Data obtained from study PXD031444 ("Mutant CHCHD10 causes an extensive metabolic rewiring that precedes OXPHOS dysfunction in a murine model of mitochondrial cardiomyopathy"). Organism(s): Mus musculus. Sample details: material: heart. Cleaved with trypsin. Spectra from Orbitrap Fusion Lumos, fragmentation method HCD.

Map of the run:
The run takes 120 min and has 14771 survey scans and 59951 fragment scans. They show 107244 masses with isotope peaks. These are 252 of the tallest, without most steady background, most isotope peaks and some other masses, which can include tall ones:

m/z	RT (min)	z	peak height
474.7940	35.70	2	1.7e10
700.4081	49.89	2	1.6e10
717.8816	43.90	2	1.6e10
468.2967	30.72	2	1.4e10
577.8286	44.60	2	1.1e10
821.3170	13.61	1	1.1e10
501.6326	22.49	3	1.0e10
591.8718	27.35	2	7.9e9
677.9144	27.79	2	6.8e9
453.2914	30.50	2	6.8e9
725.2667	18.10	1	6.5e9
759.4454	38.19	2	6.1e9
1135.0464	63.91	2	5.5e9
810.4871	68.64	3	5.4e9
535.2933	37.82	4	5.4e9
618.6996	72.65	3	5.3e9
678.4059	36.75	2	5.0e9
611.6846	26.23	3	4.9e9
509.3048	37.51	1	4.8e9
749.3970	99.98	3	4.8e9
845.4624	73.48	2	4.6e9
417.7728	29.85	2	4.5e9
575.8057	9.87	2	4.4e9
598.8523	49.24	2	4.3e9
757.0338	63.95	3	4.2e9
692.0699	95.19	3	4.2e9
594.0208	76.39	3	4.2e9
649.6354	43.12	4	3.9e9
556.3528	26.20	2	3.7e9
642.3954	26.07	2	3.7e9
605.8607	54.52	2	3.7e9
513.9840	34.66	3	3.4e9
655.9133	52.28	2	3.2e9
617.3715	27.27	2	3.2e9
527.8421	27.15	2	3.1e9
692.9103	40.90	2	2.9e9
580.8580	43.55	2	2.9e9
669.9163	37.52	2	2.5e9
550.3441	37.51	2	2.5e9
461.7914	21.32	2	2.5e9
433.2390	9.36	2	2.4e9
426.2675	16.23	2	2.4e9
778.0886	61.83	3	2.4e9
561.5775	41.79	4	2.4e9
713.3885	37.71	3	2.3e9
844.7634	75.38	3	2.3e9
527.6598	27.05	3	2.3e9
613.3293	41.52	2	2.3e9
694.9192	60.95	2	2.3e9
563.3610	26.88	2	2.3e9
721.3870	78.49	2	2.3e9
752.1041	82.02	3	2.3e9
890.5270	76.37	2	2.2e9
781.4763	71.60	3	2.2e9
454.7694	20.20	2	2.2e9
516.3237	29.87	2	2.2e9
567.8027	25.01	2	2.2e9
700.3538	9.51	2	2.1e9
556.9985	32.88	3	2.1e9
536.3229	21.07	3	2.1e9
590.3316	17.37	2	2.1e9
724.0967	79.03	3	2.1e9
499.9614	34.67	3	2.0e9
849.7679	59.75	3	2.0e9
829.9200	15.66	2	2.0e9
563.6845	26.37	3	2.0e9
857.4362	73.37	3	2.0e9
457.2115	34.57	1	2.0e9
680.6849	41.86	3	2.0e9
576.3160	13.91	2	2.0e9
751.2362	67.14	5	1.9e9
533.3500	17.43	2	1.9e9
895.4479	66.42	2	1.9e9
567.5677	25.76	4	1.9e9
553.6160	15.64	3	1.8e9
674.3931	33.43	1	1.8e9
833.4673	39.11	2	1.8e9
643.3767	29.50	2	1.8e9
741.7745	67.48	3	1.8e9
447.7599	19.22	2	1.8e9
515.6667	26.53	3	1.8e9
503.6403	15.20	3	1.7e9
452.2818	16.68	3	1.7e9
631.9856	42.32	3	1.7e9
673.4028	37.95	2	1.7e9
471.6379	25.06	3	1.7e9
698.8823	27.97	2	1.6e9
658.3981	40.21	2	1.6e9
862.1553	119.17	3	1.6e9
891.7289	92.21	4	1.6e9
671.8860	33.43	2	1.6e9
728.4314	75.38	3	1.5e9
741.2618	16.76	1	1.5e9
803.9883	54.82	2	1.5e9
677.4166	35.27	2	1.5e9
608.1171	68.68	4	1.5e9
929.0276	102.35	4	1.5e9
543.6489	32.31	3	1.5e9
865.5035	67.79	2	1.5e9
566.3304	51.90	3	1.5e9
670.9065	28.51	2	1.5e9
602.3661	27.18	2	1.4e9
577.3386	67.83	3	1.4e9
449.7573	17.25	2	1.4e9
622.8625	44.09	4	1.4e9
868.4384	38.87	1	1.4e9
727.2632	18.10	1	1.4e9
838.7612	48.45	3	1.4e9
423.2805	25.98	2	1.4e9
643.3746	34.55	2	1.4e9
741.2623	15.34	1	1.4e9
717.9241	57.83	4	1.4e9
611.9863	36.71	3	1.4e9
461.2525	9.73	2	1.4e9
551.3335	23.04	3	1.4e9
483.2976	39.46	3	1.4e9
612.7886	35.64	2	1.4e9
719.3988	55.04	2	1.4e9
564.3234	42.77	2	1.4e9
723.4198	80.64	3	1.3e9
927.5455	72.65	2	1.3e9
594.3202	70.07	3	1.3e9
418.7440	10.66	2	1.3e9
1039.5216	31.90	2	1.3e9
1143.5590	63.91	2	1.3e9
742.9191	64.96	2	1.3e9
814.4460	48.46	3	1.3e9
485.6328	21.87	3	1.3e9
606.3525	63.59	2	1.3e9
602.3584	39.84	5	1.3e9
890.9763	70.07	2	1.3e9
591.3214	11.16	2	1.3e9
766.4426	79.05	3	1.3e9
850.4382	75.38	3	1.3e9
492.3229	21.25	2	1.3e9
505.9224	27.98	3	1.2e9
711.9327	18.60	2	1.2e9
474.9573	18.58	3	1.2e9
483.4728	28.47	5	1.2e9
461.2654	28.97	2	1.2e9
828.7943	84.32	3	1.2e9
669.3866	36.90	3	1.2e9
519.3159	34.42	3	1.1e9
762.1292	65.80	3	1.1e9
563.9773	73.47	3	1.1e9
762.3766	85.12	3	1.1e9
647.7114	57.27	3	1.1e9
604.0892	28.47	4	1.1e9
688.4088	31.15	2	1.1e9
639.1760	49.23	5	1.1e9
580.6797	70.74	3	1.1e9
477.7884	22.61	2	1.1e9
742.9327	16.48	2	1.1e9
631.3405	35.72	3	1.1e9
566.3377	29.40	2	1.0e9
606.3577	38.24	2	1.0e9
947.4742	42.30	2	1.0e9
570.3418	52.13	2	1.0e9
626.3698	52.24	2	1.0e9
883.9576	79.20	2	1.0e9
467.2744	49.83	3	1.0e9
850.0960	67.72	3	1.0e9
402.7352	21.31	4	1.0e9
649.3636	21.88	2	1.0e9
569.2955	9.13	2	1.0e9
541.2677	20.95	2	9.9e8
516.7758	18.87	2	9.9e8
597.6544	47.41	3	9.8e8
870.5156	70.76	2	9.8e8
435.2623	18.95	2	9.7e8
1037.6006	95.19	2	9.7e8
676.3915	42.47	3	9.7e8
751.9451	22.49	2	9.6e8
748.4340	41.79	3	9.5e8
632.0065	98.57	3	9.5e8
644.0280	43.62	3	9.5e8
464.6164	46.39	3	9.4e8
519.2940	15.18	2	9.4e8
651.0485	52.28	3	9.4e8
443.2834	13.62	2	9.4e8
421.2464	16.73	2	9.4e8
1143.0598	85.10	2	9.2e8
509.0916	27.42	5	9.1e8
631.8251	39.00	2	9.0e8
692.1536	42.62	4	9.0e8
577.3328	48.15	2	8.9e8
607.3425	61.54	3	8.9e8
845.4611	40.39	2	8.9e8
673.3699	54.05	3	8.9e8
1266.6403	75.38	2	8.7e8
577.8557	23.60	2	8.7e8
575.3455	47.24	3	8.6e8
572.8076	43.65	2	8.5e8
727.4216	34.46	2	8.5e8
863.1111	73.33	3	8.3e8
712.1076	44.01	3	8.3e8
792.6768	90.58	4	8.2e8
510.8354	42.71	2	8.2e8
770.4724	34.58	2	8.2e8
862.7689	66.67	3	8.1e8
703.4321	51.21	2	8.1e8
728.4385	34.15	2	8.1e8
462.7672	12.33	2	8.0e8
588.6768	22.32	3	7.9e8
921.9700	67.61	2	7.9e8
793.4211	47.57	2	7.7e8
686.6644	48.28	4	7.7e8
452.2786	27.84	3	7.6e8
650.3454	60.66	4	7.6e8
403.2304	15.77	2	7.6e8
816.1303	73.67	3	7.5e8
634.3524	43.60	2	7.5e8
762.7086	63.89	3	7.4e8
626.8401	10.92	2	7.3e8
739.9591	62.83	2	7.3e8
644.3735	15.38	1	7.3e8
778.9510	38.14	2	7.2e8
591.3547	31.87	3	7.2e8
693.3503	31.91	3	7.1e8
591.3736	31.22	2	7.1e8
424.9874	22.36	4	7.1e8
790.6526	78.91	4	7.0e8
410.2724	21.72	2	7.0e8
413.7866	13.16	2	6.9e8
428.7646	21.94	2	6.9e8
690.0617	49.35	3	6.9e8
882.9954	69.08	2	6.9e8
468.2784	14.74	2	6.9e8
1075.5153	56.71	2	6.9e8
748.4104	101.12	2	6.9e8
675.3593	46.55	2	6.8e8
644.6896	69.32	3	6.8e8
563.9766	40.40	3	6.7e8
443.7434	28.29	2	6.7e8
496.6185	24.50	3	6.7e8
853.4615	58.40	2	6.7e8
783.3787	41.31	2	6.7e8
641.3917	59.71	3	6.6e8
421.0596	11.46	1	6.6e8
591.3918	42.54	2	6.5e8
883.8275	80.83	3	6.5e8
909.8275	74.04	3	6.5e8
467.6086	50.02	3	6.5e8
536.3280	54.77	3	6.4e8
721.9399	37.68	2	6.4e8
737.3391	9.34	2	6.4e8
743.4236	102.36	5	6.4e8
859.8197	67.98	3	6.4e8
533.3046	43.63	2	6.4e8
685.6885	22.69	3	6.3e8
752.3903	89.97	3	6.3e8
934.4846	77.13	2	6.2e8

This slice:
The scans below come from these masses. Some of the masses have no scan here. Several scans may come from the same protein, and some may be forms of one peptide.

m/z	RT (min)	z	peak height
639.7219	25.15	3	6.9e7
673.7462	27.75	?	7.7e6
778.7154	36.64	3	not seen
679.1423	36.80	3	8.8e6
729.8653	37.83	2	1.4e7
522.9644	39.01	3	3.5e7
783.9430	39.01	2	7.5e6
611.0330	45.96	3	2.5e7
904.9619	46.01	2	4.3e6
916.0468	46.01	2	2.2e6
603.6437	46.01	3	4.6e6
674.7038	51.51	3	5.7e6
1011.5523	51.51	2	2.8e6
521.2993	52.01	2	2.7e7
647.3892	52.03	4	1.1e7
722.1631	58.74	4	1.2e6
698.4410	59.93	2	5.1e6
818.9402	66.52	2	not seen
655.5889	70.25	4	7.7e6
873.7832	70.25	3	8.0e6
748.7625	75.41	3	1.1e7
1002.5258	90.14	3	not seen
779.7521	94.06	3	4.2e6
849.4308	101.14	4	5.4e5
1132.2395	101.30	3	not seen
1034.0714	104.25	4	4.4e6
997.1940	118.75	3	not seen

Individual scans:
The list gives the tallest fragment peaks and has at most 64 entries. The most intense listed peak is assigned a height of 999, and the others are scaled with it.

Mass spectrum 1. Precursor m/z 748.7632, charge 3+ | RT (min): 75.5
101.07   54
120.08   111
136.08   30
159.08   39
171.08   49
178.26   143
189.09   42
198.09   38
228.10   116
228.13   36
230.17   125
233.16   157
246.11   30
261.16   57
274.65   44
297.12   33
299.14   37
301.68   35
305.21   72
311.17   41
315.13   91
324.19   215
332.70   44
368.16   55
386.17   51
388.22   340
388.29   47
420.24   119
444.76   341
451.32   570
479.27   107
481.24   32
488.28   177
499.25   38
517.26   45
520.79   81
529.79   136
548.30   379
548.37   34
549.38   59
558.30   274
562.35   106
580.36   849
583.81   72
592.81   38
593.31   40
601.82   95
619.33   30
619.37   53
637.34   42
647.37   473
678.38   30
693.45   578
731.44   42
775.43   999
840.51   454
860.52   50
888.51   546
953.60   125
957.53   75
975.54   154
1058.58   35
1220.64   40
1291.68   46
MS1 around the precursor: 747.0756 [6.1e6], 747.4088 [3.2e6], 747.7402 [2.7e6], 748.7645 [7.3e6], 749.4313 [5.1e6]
First choice: (+304.21)-DQVQISTGSALFIEK(+304.21)
Confidence: 0.99
Matched peaks: 101.07: imm. Q | 120.08: imm. F | 159.08: int(TG) | 171.08: int(ST-H2O) | 189.09: int(ST) | 228.10: int(STG-H2O) | 228.13: int(QV) | 233.16: int(LF-CO) | 246.11: int(STG) | 261.16: int(LF) | 305.21: cleaved tag | 420.24: b1 | 451.32: y1 | 548.30: b2 | 562.35: y2-H2O | 580.36: y2 | 619.37: a3 | 647.37: b3 | 693.45: y3 | 775.43: b4 | 840.51: y4 | 860.52: a5 | 888.51: b5 | 953.60: y5 | 957.53: b6-H2O | 975.54: b6 | 1058.58: b7-H2O | 1220.64: b9 | 1291.68: b10

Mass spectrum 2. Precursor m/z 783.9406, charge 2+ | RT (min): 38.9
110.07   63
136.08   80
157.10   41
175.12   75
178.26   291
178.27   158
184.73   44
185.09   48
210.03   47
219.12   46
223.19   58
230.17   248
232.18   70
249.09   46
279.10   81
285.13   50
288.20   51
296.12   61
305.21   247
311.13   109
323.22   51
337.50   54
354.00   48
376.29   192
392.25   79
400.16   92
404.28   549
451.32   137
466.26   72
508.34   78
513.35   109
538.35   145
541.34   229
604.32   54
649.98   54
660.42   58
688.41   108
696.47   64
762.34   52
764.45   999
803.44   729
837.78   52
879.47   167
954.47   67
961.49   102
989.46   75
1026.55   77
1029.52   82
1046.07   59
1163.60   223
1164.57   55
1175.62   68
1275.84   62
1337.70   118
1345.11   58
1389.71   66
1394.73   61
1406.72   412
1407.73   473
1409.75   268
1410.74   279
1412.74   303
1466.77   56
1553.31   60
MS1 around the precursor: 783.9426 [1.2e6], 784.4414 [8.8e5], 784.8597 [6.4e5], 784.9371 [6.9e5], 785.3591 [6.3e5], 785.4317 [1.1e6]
First choice: (+304.21)-VHFDPESK(+304.21)
Confidence: 0.99
Matched peaks: 110.07: imm. H | 285.13: int(HF) | 305.21: cleaved tag | 376.29: a1 | 400.16: int(HFD) | 404.28: b1 | 451.32: y1 | 513.35: a2 | 538.35: y2 | 541.34: b2 | 660.42: a3 | 688.41: b3 | 764.45: y4 | 803.44: b4 | 879.47: y5 | 1026.55: y6 | 1163.60: y7

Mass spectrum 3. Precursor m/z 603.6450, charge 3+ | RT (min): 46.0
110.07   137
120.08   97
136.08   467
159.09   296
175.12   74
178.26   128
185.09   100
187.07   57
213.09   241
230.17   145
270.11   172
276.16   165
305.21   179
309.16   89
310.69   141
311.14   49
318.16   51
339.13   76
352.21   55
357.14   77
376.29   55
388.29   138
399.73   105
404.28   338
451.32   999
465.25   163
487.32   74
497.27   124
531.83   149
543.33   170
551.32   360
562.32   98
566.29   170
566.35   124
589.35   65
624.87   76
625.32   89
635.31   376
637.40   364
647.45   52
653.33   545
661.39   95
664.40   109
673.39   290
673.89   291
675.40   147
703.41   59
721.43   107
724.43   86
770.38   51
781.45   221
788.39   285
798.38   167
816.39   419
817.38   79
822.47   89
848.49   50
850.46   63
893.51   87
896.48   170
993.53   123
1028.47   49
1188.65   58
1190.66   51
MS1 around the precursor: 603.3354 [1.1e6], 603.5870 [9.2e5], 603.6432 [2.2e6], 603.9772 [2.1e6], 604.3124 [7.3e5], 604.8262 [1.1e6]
First choice: (+304.21)-C(+57.02)TSYPDGSWK(+304.21)
Confidence: 0.99
Matched peaks: 136.08: imm. Y | 159.09: imm. W | 185.09: int(PD-CO) | 213.09: int(PD) | 270.11: int(PDG) | 305.21: cleaved tag | 310.69: y2-NH3 2+ | 357.14: int(PDGS) | 451.32: y1 | 465.25: b1 | 497.27: y6 2+ | 566.29: b2 | 635.31: b3-H2O | 637.40: y2 | 653.33: b3 | 724.43: y3 | 781.45: y4 | 788.39: a4 | 798.38: b4-H2O | 816.39: b4 | 896.48: y5 | 993.53: y6 | 1028.47: b6
Probably co-isolated: (+304.21)-VM(+15.99)LGETNPADSK(+304.21)PGTIR, charge 4, m/z 603.34; its peaks: 175.12: y1 | 543.33: y5 | 551.32: b2 | 664.40: b3 | 721.43: b4 | 850.46: b5

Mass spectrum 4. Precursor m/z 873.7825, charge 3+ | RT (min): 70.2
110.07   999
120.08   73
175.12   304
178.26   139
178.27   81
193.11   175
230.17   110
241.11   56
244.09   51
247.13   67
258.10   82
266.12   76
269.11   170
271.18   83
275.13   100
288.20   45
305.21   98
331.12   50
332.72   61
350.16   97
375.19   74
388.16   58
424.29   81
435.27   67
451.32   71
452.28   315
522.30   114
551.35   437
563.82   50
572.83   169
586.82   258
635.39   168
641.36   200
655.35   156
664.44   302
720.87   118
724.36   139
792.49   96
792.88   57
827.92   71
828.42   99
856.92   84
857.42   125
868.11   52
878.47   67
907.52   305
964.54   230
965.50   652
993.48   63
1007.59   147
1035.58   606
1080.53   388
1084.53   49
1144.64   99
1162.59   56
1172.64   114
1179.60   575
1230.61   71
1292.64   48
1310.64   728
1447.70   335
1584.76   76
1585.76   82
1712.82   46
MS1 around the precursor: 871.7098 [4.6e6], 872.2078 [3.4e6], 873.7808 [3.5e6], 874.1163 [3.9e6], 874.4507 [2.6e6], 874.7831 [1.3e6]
First choice: (+304.21)-FVLQDGAHHMVDSNEISFIR
Confidence: 0.99
Matched peaks: 110.07: imm. H | 120.08: imm. F | 175.12: y1 | 241.11: int(HM-CO) | 244.09: int(QD) | 247.13: int(HH-CO) | 266.12: int(GAH) | 269.11: int(HM) | 271.18: y2-NH3 | 275.13: int(HH) | 288.20: y2 | 305.21: cleaved tag | 331.12: int(SNE) | 424.29: a1 | 435.27: y3 | 452.28: b1 | 522.30: y4 | 551.35: b2 | 586.82: b8 2+ | 635.39: y5 | 655.35: b9 2+ | 664.44: b3 | 720.87: b10 2+ | 724.36: y12 2+ | 792.49: b4 | 792.88: y13 2+ | 827.92: b12 2+ | 828.42: b12 2+ 13C | 856.92: y15 2+ | 857.42: y15 2+ 13C | 868.11: precursor-NH3 3+ | 878.47: y7 | 907.52: b5 | 964.54: b6 | 965.50: y8 | 1007.59: a7 | 1035.58: b7 | 1080.53: y9 | 1084.53: y19 2+ | 1144.64: a8 | 1172.64: b8 | 1179.60: y10 | 1292.64: y11-H2O | 1310.64: y11 | 1447.70: y12 | 1584.76: y13 | 1585.76: y13 13C | 1712.82: y15

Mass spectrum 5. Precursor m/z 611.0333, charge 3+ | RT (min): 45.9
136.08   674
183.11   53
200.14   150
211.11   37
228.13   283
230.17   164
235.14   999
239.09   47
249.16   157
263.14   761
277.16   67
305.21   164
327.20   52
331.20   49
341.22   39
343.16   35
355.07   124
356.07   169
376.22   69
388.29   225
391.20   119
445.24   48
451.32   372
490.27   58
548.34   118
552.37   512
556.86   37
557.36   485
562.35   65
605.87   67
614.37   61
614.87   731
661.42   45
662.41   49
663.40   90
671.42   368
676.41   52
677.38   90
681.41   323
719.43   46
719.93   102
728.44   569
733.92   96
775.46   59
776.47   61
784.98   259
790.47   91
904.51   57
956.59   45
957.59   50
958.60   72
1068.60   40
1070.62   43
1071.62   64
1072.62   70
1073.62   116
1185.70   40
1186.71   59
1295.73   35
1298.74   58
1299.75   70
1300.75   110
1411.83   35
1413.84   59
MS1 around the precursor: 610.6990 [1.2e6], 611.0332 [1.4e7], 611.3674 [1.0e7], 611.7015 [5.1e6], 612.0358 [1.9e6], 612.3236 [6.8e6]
First choice: VYINLDK(+304.21)ETK(+304.21)
Confidence: 0.99
Matched peaks: 136.08: imm. Y | 200.14: int(IN-CO) | 228.13: int(IN) | 235.14: a2 | 249.16: int(YI-CO) | 263.14: b2 | 277.16: int(YI) | 305.21: cleaved tag | 341.22: int(INL) | 343.16: int(NLD) | 376.22: b3 | 391.20: int(YIN) | 451.32: y1 | 490.27: b4 | 548.34: int(DK(+304.21)) | 552.37: y2 | 557.36: y4 2+ | 562.35: int(K(+304.21)E) | 605.87: y5-H2O 2+ | 614.87: y5 2+ | 661.42: int(LDK(+304.21)) | 662.41: y6-H2O 2+ | 663.40: y3-H2O | 671.42: y6 2+ | 677.38: int(DK(+304.21)E) | 681.41: y3 | 719.43: y7-H2O 2+ | 719.93: y7-NH3 2+ | 728.44: y7 2+ | 775.46: int(NLDK(+304.21)) | 776.47: y8-NH3 2+ | 784.98: y8 2+ | 790.47: int(LDK(+304.21)E)

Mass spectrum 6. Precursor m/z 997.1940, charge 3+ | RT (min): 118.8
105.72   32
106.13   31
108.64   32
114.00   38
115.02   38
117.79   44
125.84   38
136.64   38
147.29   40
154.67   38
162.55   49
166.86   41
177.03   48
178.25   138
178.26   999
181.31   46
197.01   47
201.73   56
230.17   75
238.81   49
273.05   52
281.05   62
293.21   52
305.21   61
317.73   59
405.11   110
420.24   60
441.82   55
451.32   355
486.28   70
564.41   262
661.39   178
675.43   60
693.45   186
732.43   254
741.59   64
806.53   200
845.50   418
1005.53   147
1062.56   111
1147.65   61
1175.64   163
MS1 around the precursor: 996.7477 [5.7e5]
First choice: (+304.21)-DLQAIC(+57.02)GLSC(+57.02)DELSSMVLELK(+304.21)
Confidence: 0.99
Matched peaks: 305.21: cleaved tag | 405.11: int(C(+57.02)DE) | 420.24: b1 | 451.32: y1 | 564.41: y2 | 661.39: b3 | 675.43: y3-H2O | 693.45: y3 | 732.43: b4 | 806.53: y4 | 845.50: b5 | 1005.53: b6 | 1062.56: b7 | 1147.65: a8 | 1175.64: b8

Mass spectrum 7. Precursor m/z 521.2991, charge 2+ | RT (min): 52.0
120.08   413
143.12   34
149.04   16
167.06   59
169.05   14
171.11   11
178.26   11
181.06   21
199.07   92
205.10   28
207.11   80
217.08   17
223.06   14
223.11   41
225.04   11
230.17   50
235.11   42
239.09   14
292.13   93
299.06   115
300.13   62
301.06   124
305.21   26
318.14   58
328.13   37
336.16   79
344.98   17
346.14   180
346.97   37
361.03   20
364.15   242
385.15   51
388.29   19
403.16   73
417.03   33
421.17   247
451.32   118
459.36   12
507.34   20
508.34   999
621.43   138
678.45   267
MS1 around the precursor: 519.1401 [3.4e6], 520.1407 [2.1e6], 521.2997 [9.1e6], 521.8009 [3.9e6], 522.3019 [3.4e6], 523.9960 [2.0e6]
First choice: (+42.01)-SSFGIGK(+304.21)
Confidence: 0.99
Matched peaks: 120.08: imm. F | 143.12: int(GI-CO) | 171.11: int(GI) | 199.07: b2-H2O | 205.10: int(FG) | 207.11: int(SF-CO) | 217.08: b2 | 235.11: int(SF) | 292.13: int(SFG) | 305.21: cleaved tag | 336.16: a3 | 346.14: b3-H2O | 364.15: b3 | 403.16: b4-H2O | 421.17: b4 | 451.32: y1 | 508.34: y2 | 621.43: y3 | 678.45: y4

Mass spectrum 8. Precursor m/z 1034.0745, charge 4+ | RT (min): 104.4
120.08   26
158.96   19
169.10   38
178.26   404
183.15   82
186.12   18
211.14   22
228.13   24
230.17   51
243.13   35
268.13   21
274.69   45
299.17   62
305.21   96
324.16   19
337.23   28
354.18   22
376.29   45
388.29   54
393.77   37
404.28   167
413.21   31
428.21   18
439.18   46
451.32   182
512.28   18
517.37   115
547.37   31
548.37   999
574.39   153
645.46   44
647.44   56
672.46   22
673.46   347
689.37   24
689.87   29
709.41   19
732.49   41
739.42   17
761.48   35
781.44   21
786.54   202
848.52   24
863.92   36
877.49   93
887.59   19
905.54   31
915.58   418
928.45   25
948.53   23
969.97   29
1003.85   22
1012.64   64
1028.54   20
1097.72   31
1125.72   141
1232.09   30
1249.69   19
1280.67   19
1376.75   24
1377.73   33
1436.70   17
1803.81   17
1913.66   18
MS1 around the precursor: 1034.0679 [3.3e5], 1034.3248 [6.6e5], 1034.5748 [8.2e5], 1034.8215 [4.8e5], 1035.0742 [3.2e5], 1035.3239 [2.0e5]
First choice: (+304.21)-VIGVLEPLPPEDYTK(+304.21)LEFSDETFGSNVPK(+304.21)
Confidence: 0.99
Matched peaks: 120.08: imm. F | 183.15: int(PL-CO) | 211.14: int(PL) | 243.13: int(LE) | 274.69: y2 2+ | 305.21: cleaved tag | 324.16: int(PPE) | 376.29: a1 | 404.28: b1 | 439.18: int(PPED) | 451.32: y1 | 517.37: b2 | 548.37: y2 | 574.39: b3 | 645.46: a4 | 647.44: y3 | 673.46: b4 | 761.48: y4 | 786.54: b5 | 848.52: y5 | 887.59: a6 | 905.54: y6 | 915.58: b6 | 1012.64: b7 | 1097.72: a8 | 1125.72: b8

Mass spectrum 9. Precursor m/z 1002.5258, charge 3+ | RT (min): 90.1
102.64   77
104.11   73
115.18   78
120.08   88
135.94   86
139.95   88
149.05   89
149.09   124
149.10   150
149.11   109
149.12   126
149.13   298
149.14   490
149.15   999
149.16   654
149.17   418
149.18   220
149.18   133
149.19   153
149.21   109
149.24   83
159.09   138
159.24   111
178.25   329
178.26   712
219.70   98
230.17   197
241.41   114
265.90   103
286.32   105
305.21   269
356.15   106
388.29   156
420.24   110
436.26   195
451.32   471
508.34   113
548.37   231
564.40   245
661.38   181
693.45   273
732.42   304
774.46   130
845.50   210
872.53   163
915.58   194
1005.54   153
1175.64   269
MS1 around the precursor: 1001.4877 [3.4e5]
Compared with scan 6, this peptide measures about 16.00 Da heavier. The peaks in common include that scan's b3, b4, b5, b6, b8, y1, y2 and y3.
First choice: (+304.21)-DLQAIC(+57.02)GLSC(+57.02)DELSSM(+15.99)VLELK(+304.21)
Confidence: 0.90
Matched peaks: 305.21: cleaved tag | 420.24: b1 | 451.32: y1 | 564.40: y2 | 661.38: b3 | 693.45: y3 | 732.42: b4 | 845.50: b5 | 1005.54: b6 | 1175.64: b8

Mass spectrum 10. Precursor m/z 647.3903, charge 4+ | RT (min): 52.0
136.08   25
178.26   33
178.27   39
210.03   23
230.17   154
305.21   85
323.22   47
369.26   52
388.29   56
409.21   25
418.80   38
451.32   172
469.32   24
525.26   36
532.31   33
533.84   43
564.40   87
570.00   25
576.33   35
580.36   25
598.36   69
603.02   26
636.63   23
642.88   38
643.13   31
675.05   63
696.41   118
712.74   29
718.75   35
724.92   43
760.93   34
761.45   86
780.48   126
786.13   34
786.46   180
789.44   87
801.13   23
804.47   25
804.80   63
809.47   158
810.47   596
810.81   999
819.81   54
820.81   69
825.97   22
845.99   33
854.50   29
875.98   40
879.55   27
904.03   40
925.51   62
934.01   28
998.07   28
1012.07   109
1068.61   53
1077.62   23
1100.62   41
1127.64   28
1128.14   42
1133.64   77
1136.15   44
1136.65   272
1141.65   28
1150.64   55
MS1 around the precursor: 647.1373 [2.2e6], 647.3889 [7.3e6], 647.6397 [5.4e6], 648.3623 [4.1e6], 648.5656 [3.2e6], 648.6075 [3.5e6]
First choice: (+304.21)-K(+304.21)VTEENRELVSELK(+304.21)
Confidence: 0.99
Matched peaks: 305.21: cleaved tag | 369.26: b1 2+ | 418.80: b2 2+ | 451.32: y1 | 469.32: b3 2+ | 532.31: b8 3+ | 533.84: b4 2+ | 564.40: y2 | 570.00: b9 3+ | 598.36: b5 2+ | 603.02: b10 3+ | 642.88: precursor-H2O 4+ | 643.13: precursor-NH3 4+ | 675.05: b12 3+ | 696.41: y9 2+ | 712.74: b13 3+ | 724.92: b7-NH3 2+ | 760.93: y10 2+ | 780.48: y4 | 789.44: b8-NH3 2+ | 845.99: b9-NH3 2+ | 854.50: b9 2+ | 875.98: y12 2+ | 879.55: y5 | 904.03: b10 2+ | 925.51: y13 2+ | 1012.07: b12 2+ | 1068.61: b13 2+

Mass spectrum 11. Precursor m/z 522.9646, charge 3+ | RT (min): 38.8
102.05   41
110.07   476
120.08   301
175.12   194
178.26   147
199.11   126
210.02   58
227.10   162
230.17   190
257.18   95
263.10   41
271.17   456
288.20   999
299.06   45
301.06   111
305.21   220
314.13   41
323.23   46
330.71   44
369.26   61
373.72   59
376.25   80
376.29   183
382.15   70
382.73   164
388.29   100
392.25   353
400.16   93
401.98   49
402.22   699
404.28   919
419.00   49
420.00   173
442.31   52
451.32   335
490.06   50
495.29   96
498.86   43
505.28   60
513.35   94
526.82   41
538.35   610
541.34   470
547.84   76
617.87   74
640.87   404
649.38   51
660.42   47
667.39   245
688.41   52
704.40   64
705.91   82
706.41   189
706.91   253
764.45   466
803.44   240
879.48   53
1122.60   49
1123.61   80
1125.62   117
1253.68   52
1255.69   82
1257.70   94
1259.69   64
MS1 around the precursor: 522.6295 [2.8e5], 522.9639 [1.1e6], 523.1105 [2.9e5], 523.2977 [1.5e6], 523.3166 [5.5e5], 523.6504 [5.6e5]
The same neutral mass as scan 2, in a different charge state and at about the same time. Recurring here: scan 2's b1, b2, b3, b4, y1, y2, y4 and y5.
First choice: (+304.21)-VHFDPESK(+304.21)
Confidence: 0.99
Matched peaks: 102.05: imm. E | 110.07: imm. H | 120.08: imm. F | 199.11: int(PE-CO) | 227.10: int(PE) | 263.10: int(FD) | 271.17: b2 2+ | 305.21: cleaved tag | 314.13: int(PES) | 373.72: y4-H2O 2+ | 376.29: a1 | 382.73: y4 2+ | 400.16: int(HFD) | 402.22: b4 2+ | 404.28: b1 | 451.32: y1 | 513.35: a2 | 538.35: y2 | 541.34: b2 | 649.38: y3-H2O | 660.42: a3 | 667.39: y3 | 688.41: b3 | 764.45: y4 | 803.44: b4 | 879.48: y5

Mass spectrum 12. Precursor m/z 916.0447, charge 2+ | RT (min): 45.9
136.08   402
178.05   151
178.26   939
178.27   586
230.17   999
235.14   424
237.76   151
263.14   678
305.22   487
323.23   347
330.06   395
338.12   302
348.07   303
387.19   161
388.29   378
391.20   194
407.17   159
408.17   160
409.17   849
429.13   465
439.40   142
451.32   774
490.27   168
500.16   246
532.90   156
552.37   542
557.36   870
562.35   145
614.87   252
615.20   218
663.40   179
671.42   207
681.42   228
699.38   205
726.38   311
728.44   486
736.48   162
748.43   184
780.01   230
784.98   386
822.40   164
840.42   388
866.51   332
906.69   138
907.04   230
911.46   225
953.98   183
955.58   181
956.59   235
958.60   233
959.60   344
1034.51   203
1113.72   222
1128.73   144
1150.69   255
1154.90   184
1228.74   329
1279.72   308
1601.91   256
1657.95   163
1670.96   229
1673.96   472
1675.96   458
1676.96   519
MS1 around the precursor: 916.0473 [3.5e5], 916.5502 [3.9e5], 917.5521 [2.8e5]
The same neutral mass as scan 5, at another charge and at about the same time. Shared peaks include that scan's b4, y1, y2, y3, y5 2+, y6 2+, y7 2+ and y8 2+.
First choice: VYINLDK(+304.21)ETK(+304.21)
Confidence: 0.99
Matched peaks: 136.08: imm. Y | 235.14: a2 | 263.14: b2 | 305.22: cleaved tag | 391.20: int(YIN) | 451.32: y1 | 490.27: b4 | 552.37: y2 | 614.87: y5 2+ | 663.40: y3-H2O | 671.42: y6 2+ | 681.42: y3 | 728.44: y7 2+ | 784.98: y8 2+ | 866.51: y9 2+ | 907.04: precursor-H2O 2+ | 1113.72: y4 | 1150.69: b7 | 1228.74: y5 | 1279.72: b8

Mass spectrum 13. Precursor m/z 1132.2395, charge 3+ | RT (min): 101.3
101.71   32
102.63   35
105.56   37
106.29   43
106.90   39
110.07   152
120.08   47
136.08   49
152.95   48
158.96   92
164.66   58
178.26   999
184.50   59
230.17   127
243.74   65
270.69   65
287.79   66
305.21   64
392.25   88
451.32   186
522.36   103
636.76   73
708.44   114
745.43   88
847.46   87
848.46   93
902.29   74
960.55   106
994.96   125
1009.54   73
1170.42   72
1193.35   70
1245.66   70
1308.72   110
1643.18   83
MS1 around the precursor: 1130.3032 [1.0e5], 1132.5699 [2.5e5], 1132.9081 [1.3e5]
First choice: (+304.21)-SNGGNLLC(+57.02)AVDESNDHVLSVWDWAK(+304.21)
Confidence: 0.90
Matched peaks: 110.07: imm. H | 305.21: cleaved tag | 392.25: b1 | 451.32: y1 | 522.36: y2 | 708.44: y3 | 847.46: b6 | 848.46: b6 13C | 960.55: b7 | 1009.54: y5

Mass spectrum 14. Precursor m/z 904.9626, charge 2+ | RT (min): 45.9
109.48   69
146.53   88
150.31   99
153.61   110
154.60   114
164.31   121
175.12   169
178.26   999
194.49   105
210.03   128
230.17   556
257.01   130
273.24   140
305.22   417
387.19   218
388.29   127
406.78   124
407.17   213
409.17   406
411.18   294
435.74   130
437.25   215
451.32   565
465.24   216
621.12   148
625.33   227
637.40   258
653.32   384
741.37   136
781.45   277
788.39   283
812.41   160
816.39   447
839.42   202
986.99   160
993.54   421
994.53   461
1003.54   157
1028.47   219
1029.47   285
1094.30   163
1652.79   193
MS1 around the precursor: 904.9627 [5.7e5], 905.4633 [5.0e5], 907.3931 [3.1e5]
The same neutral mass as scan 3, at another charge and at about the same time. The peaks in common include that scan's b1, b3, b4, b6, y1, y2, y4 and y6.
First choice: (+304.21)-C(+57.02)TSYPDGSWK(+304.21)
Confidence: 0.99
Matched peaks: 305.22: cleaved tag | 437.25: a1 | 451.32: y1 | 465.24: b1 | 625.33: a3 | 637.40: y2 | 653.32: b3 | 781.45: y4 | 788.39: a4 | 816.39: b4 | 993.54: y6 | 994.53: y6 13C | 1028.47: b6

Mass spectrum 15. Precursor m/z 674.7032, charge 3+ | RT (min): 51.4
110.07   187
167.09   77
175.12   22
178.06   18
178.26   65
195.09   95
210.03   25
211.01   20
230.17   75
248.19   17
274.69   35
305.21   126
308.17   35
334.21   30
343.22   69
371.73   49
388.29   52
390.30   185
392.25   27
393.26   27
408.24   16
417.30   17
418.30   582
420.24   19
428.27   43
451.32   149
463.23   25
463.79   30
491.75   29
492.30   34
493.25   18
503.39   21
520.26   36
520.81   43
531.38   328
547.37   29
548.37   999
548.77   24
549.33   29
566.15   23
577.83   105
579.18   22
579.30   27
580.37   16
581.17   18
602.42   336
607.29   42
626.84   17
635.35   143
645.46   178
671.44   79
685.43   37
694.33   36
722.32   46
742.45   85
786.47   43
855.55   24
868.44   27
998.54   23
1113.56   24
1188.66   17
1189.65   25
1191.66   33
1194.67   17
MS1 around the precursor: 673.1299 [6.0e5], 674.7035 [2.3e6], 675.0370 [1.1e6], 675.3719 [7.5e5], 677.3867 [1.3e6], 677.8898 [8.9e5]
First choice: (+304.21)-IIAC(+47.98)DGGGGALGHPK(+304.21)
Confidence: 0.90
Matched peaks: 110.07: imm. H | 167.09: int(GH-CO) | 195.09: int(GH) | 274.69: y2 2+ | 305.21: cleaved tag | 308.17: int(LGH) | 343.22: y3 2+ | 371.73: y4 2+ | 390.30: a1 | 418.30: b1 | 428.27: y5 2+ | 451.32: y1 | 463.79: y6 2+ | 492.30: y7 2+ | 503.39: a2 | 520.81: y8 2+ | 531.38: b2 | 548.37: y2 | 549.33: y9 2+ | 577.83: y10 2+ | 602.42: b3 | 635.35: y11 2+ | 685.43: y3 | 742.45: y4 | 868.44: b5

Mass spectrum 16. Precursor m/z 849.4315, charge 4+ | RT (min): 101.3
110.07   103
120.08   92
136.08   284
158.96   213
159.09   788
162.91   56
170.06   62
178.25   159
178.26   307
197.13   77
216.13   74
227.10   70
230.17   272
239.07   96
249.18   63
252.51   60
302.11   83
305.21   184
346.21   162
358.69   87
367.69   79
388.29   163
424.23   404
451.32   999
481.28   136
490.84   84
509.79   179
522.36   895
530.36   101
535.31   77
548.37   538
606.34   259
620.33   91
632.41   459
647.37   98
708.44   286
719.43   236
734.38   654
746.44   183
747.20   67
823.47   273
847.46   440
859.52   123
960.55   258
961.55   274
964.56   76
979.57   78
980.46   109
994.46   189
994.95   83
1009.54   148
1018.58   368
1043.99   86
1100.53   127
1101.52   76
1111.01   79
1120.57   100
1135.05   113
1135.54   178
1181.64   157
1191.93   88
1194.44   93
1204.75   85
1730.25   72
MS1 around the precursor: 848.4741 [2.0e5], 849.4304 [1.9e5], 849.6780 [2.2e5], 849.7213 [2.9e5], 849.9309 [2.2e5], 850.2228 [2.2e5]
The same neutral mass as scan 13, in a different charge state and at about the same time. Shared peaks include that scan's b6, b7, y1, y2, y3 and y5.
First choice: (+304.21)-SNGGNLLC(+57.02)AVDESNDHVLSVWDWAK(+304.21)
Confidence: 0.99
Matched peaks: 110.07: imm. H | 159.09: imm. W | 302.11: int(WD) | 305.21: cleaved tag | 346.21: y3-NH3 2+ | 451.32: y1 | 522.36: y2 | 620.33: b4 | 708.44: y3 | 734.38: b5 | 823.47: y4 | 847.46: b6 | 960.55: b7 | 961.55: b7 13C | 994.46: b16 2+ | 1009.54: y5 | 1043.99: b17 2+ | 1100.53: b18 2+ | 1120.57: b8 | 1135.05: b19-H2O 2+ | 1135.54: b19-NH3 2+

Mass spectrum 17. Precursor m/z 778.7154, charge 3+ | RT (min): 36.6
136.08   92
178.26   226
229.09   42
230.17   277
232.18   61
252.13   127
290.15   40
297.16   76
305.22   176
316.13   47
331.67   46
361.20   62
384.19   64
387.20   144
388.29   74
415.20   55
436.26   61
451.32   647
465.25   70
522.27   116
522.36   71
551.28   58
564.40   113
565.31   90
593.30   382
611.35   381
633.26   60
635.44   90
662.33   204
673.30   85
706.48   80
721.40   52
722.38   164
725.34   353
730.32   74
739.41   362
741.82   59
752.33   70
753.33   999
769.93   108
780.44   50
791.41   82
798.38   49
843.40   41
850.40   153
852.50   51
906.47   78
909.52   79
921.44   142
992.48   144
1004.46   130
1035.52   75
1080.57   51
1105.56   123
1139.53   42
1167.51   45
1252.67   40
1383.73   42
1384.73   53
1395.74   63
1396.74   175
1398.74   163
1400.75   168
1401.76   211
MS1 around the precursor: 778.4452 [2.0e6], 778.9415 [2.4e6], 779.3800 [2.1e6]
First choice: (+304.21)-C(+57.02)GAC(+57.02)PPGYSGNGIQC(+57.02)K(+304.21)
Confidence: 0.99
Matched peaks: 136.08: imm. Y | 229.09: int(GNG) | 252.13: int(PPG) | 305.22: cleaved tag | 316.13: int(SGNG) | 415.20: int(PPGY) | 451.32: y1 | 465.25: b1 | 522.27: b2 | 565.31: a3 | 593.30: b3 | 611.35: y2 | 721.40: y3-H2O | 722.38: y3-NH3 | 725.34: a4 | 739.41: y3 | 753.33: b4 | 791.41: y12 2+ | 852.50: y4 | 909.52: y5 | 1004.46: b7 | 1080.57: y7

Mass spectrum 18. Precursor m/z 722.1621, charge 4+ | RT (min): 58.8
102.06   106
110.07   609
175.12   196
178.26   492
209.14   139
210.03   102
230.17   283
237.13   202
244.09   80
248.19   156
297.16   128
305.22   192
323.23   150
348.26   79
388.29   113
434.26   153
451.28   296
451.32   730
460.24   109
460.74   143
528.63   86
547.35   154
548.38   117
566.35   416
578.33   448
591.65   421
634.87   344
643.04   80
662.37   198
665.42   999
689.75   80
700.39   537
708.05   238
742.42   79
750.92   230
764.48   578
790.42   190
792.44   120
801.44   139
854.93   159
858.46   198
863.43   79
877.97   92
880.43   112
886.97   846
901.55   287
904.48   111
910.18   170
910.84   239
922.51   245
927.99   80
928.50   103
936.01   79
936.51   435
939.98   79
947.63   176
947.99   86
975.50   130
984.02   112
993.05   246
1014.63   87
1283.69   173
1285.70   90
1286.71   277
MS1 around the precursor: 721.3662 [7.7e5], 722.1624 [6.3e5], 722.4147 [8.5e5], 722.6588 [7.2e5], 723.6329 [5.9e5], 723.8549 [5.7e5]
First choice: (+304.21)-SK(+304.21)ESDIMTTNGVIHVVDK(+304.21)
Confidence: 0.99
Matched peaks: 102.06: imm. E | 110.07: imm. H | 209.14: int(HV-CO) | 237.13: int(HV) | 305.22: cleaved tag | 451.28: y5 2+ | 451.32: y1 | 566.35: y2 | 578.33: b5 2+ | 634.87: b6 2+ | 665.42: y3 | 700.39: b7 2+ | 708.05: b14 3+ | 750.92: b8 2+ | 764.48: y4 | 792.44: b9-H2O 2+ | 801.44: b9 2+ | 858.46: b10 2+ | 877.97: b11-H2O 2+ | 886.97: b11 2+ | 901.55: y5 | 927.99: b12-NH3 2+ | 928.50: b12-NH3 2+ 13C | 936.51: b12 2+ | 993.05: b13 2+ | 1014.63: y6

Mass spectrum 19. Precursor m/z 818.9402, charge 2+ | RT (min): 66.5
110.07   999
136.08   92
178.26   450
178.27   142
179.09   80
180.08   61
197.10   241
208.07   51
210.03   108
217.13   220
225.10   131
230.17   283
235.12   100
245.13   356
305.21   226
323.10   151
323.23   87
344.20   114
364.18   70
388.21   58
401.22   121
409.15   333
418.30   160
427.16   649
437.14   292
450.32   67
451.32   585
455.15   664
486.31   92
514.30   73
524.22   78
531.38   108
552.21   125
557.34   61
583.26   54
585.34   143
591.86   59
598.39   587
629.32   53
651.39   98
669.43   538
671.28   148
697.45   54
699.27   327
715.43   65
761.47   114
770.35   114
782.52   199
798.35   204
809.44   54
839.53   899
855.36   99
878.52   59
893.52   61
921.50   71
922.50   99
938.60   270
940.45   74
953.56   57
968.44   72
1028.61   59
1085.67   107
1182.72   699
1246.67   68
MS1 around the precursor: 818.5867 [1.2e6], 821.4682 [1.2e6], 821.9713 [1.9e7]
First choice: DDSHPFVGLAFK(+304.21)
Confidence: 0.99
Matched peaks: 110.07: imm. H | 197.10: int(SH-CO) | 217.13: int(PF-CO) | 225.10: int(SH) | 235.12: int(HP) | 245.13: int(PF) | 305.21: cleaved tag | 344.20: int(PFV) | 401.22: int(PFVG) | 427.16: a4 | 437.14: b4-H2O | 451.32: y1 | 455.15: b4 | 514.30: int(PFVGL) | 552.21: b5 | 585.34: int(PFVGLA) | 591.86: y8 2+ | 598.39: y2 | 669.43: y3 | 671.28: a6 | 699.27: b6 | 770.35: a7 | 782.52: y4 | 798.35: b7 | 839.53: y5 | 855.36: b8 | 938.60: y6 | 940.45: a9 | 968.44: b9 | 1085.67: y7 | 1182.72: y8

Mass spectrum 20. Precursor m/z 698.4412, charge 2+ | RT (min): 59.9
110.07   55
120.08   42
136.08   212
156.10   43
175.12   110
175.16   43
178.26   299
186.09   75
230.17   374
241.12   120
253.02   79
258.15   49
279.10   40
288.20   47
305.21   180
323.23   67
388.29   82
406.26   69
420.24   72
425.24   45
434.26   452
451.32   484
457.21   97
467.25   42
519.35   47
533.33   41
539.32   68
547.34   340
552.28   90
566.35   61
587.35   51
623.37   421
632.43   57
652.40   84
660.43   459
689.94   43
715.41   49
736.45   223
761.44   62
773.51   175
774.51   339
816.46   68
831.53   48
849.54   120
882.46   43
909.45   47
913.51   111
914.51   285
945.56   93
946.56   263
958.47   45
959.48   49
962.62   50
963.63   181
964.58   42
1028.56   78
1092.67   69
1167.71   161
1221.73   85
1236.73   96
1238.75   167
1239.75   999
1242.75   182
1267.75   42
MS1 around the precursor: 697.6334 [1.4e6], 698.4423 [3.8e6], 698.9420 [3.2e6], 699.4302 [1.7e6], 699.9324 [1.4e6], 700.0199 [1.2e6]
First choice: (+304.21)-ELLIGDK(+304.21)
Confidence: 0.99
Matched peaks: 305.21: cleaved tag | 406.26: a1 | 434.26: b1 | 451.32: y1 | 519.35: a2 | 547.34: b2 | 566.35: y2 | 623.37: y3 | 632.43: a3 | 660.43: b3 | 736.45: y4 | 773.51: b4 | 831.53: y5-H2O | 849.54: y5 | 945.56: b6 | 962.62: y6

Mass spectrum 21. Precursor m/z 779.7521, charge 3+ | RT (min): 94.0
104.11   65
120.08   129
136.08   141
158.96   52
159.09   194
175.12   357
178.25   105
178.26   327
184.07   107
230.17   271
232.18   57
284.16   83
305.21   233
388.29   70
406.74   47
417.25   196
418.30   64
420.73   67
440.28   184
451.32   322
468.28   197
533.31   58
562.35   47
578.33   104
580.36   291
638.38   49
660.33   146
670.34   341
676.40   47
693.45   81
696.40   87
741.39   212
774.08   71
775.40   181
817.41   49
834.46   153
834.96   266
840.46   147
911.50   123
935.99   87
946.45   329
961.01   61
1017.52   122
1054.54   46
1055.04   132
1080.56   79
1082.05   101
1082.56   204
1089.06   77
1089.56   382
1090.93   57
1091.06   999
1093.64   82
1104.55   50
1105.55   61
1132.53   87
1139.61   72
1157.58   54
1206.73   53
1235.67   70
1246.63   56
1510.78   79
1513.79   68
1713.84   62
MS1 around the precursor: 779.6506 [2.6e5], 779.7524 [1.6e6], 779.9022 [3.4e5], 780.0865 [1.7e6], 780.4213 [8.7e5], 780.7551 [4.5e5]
First choice: (+304.21)-YSDFEWLK(+304.21)NELER
Confidence: 0.99
Matched peaks: 120.08: imm. F | 136.08: imm. Y | 159.09: imm. W | 175.12: y1 | 305.21: cleaved tag | 417.25: y3 | 440.28: a1 | 468.28: b1 | 660.33: y5 | 670.34: b3 | 676.40: int(K(+304.21)NE) | 696.40: y8 2+ | 774.08: precursor-NH3 3+ | 817.41: b4 | 834.46: y10 2+ | 834.96: y10 2+ 13C | 946.45: b5 | 961.01: b10 2+ | 1132.53: b6

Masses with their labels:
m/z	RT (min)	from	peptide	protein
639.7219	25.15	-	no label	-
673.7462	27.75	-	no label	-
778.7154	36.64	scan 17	(+304.21)-C(+57.02)GAC(+57.02)PPGYSGNGIQC(+57.02)K(+304.21)	Thbs1
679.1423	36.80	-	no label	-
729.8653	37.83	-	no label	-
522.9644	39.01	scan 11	(+304.21)-VHFDPESK(+304.21)	Gfm1
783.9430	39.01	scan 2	(+304.21)-VHFDPESK(+304.21)	Gfm1
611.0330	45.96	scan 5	VYINLDK(+304.21)ETK(+304.21)	Ndufs6
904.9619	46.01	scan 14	(+304.21)-C(+57.02)TSYPDGSWK(+304.21)	Thbs1
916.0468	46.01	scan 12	VYINLDK(+304.21)ETK(+304.21)	Ndufs6
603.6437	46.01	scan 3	(+304.21)-C(+57.02)TSYPDGSWK(+304.21)	Thbs1
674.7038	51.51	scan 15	(+304.21)-IIAC(+47.98)DGGGGALGHPK(+304.21)	Ndufs6
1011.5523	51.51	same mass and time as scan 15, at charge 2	(+304.21)-IIAC(+47.98)DGGGGALGHPK(+304.21)	Ndufs6
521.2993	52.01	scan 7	(+42.01)-SSFGIGK(+304.21)	Eml2
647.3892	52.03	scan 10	(+304.21)-K(+304.21)VTEENRELVSELK(+304.21)	Thbs1
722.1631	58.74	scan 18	(+304.21)-SK(+304.21)ESDIMTTNGVIHVVDK(+304.21)	Postn
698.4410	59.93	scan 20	(+304.21)-ELLIGDK(+304.21)	Postn
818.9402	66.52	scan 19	DDSHPFVGLAFK(+304.21)	Gfm1
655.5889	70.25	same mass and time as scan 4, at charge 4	(+304.21)-FVLQDGAHHMVDSNEISFIR	Gfm1
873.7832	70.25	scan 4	(+304.21)-FVLQDGAHHMVDSNEISFIR	Gfm1
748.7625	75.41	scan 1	(+304.21)-DQVQISTGSALFIEK(+304.21)	Serpina3n
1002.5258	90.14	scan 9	(+304.21)-DLQAIC(+57.02)GLSC(+57.02)DELSSM(+15.99)VLELK(+304.21)	Thbs1
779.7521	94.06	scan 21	(+304.21)-YSDFEWLK(+304.21)NELER	Snx12
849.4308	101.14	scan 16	(+304.21)-SNGGNLLC(+57.02)AVDESNDHVLSVWDWAK(+304.21)	Eml2
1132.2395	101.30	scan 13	(+304.21)-SNGGNLLC(+57.02)AVDESNDHVLSVWDWAK(+304.21)	Eml2
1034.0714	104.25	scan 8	(+304.21)-VIGVLEPLPPEDYTK(+304.21)LEFSDETFGSNVPK(+304.21)	Gfm1
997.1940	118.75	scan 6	(+304.21)-DLQAIC(+57.02)GLSC(+57.02)DELSSMVLELK(+304.21)	Thbs1

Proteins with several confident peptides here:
- Scans 2, 4, 8, 11 and 19: 4 peptides of Elongation factor G, mitochondrial (Gfm1, Q8K0D5). These scans cover residues 348-359, 482-489, 552-580 and 609-628 of its 751 residues.
- Scans 3, 6, 9, 10, 14 and 17: 4 peptides of Thrombospondin-1 (Thbs1, P35441). These scans cover residues 265-285, 300-313 and 562-587 of its 1170 residues.
- Scans 5, 12 and 15: 2 peptides of NADH dehydrogenase [ubiquinone] iron-sulfur protein 6, mitochondrial (Ndufs6, P52503). These scans cover residues 76-100 of its 116 residues.
- Scans 7, 13 and 16: 2 peptides of Echinoderm microtubule-associated protein-like 2 (Eml2, Q7TNG5). These scans cover residues 2-8 and 170-194 of its 649 residues.
- Scans 18 and 20: 2 peptides of Periostin (Postn, Q62009). These scans cover residues 552-558 and 611-628 of its 838 residues.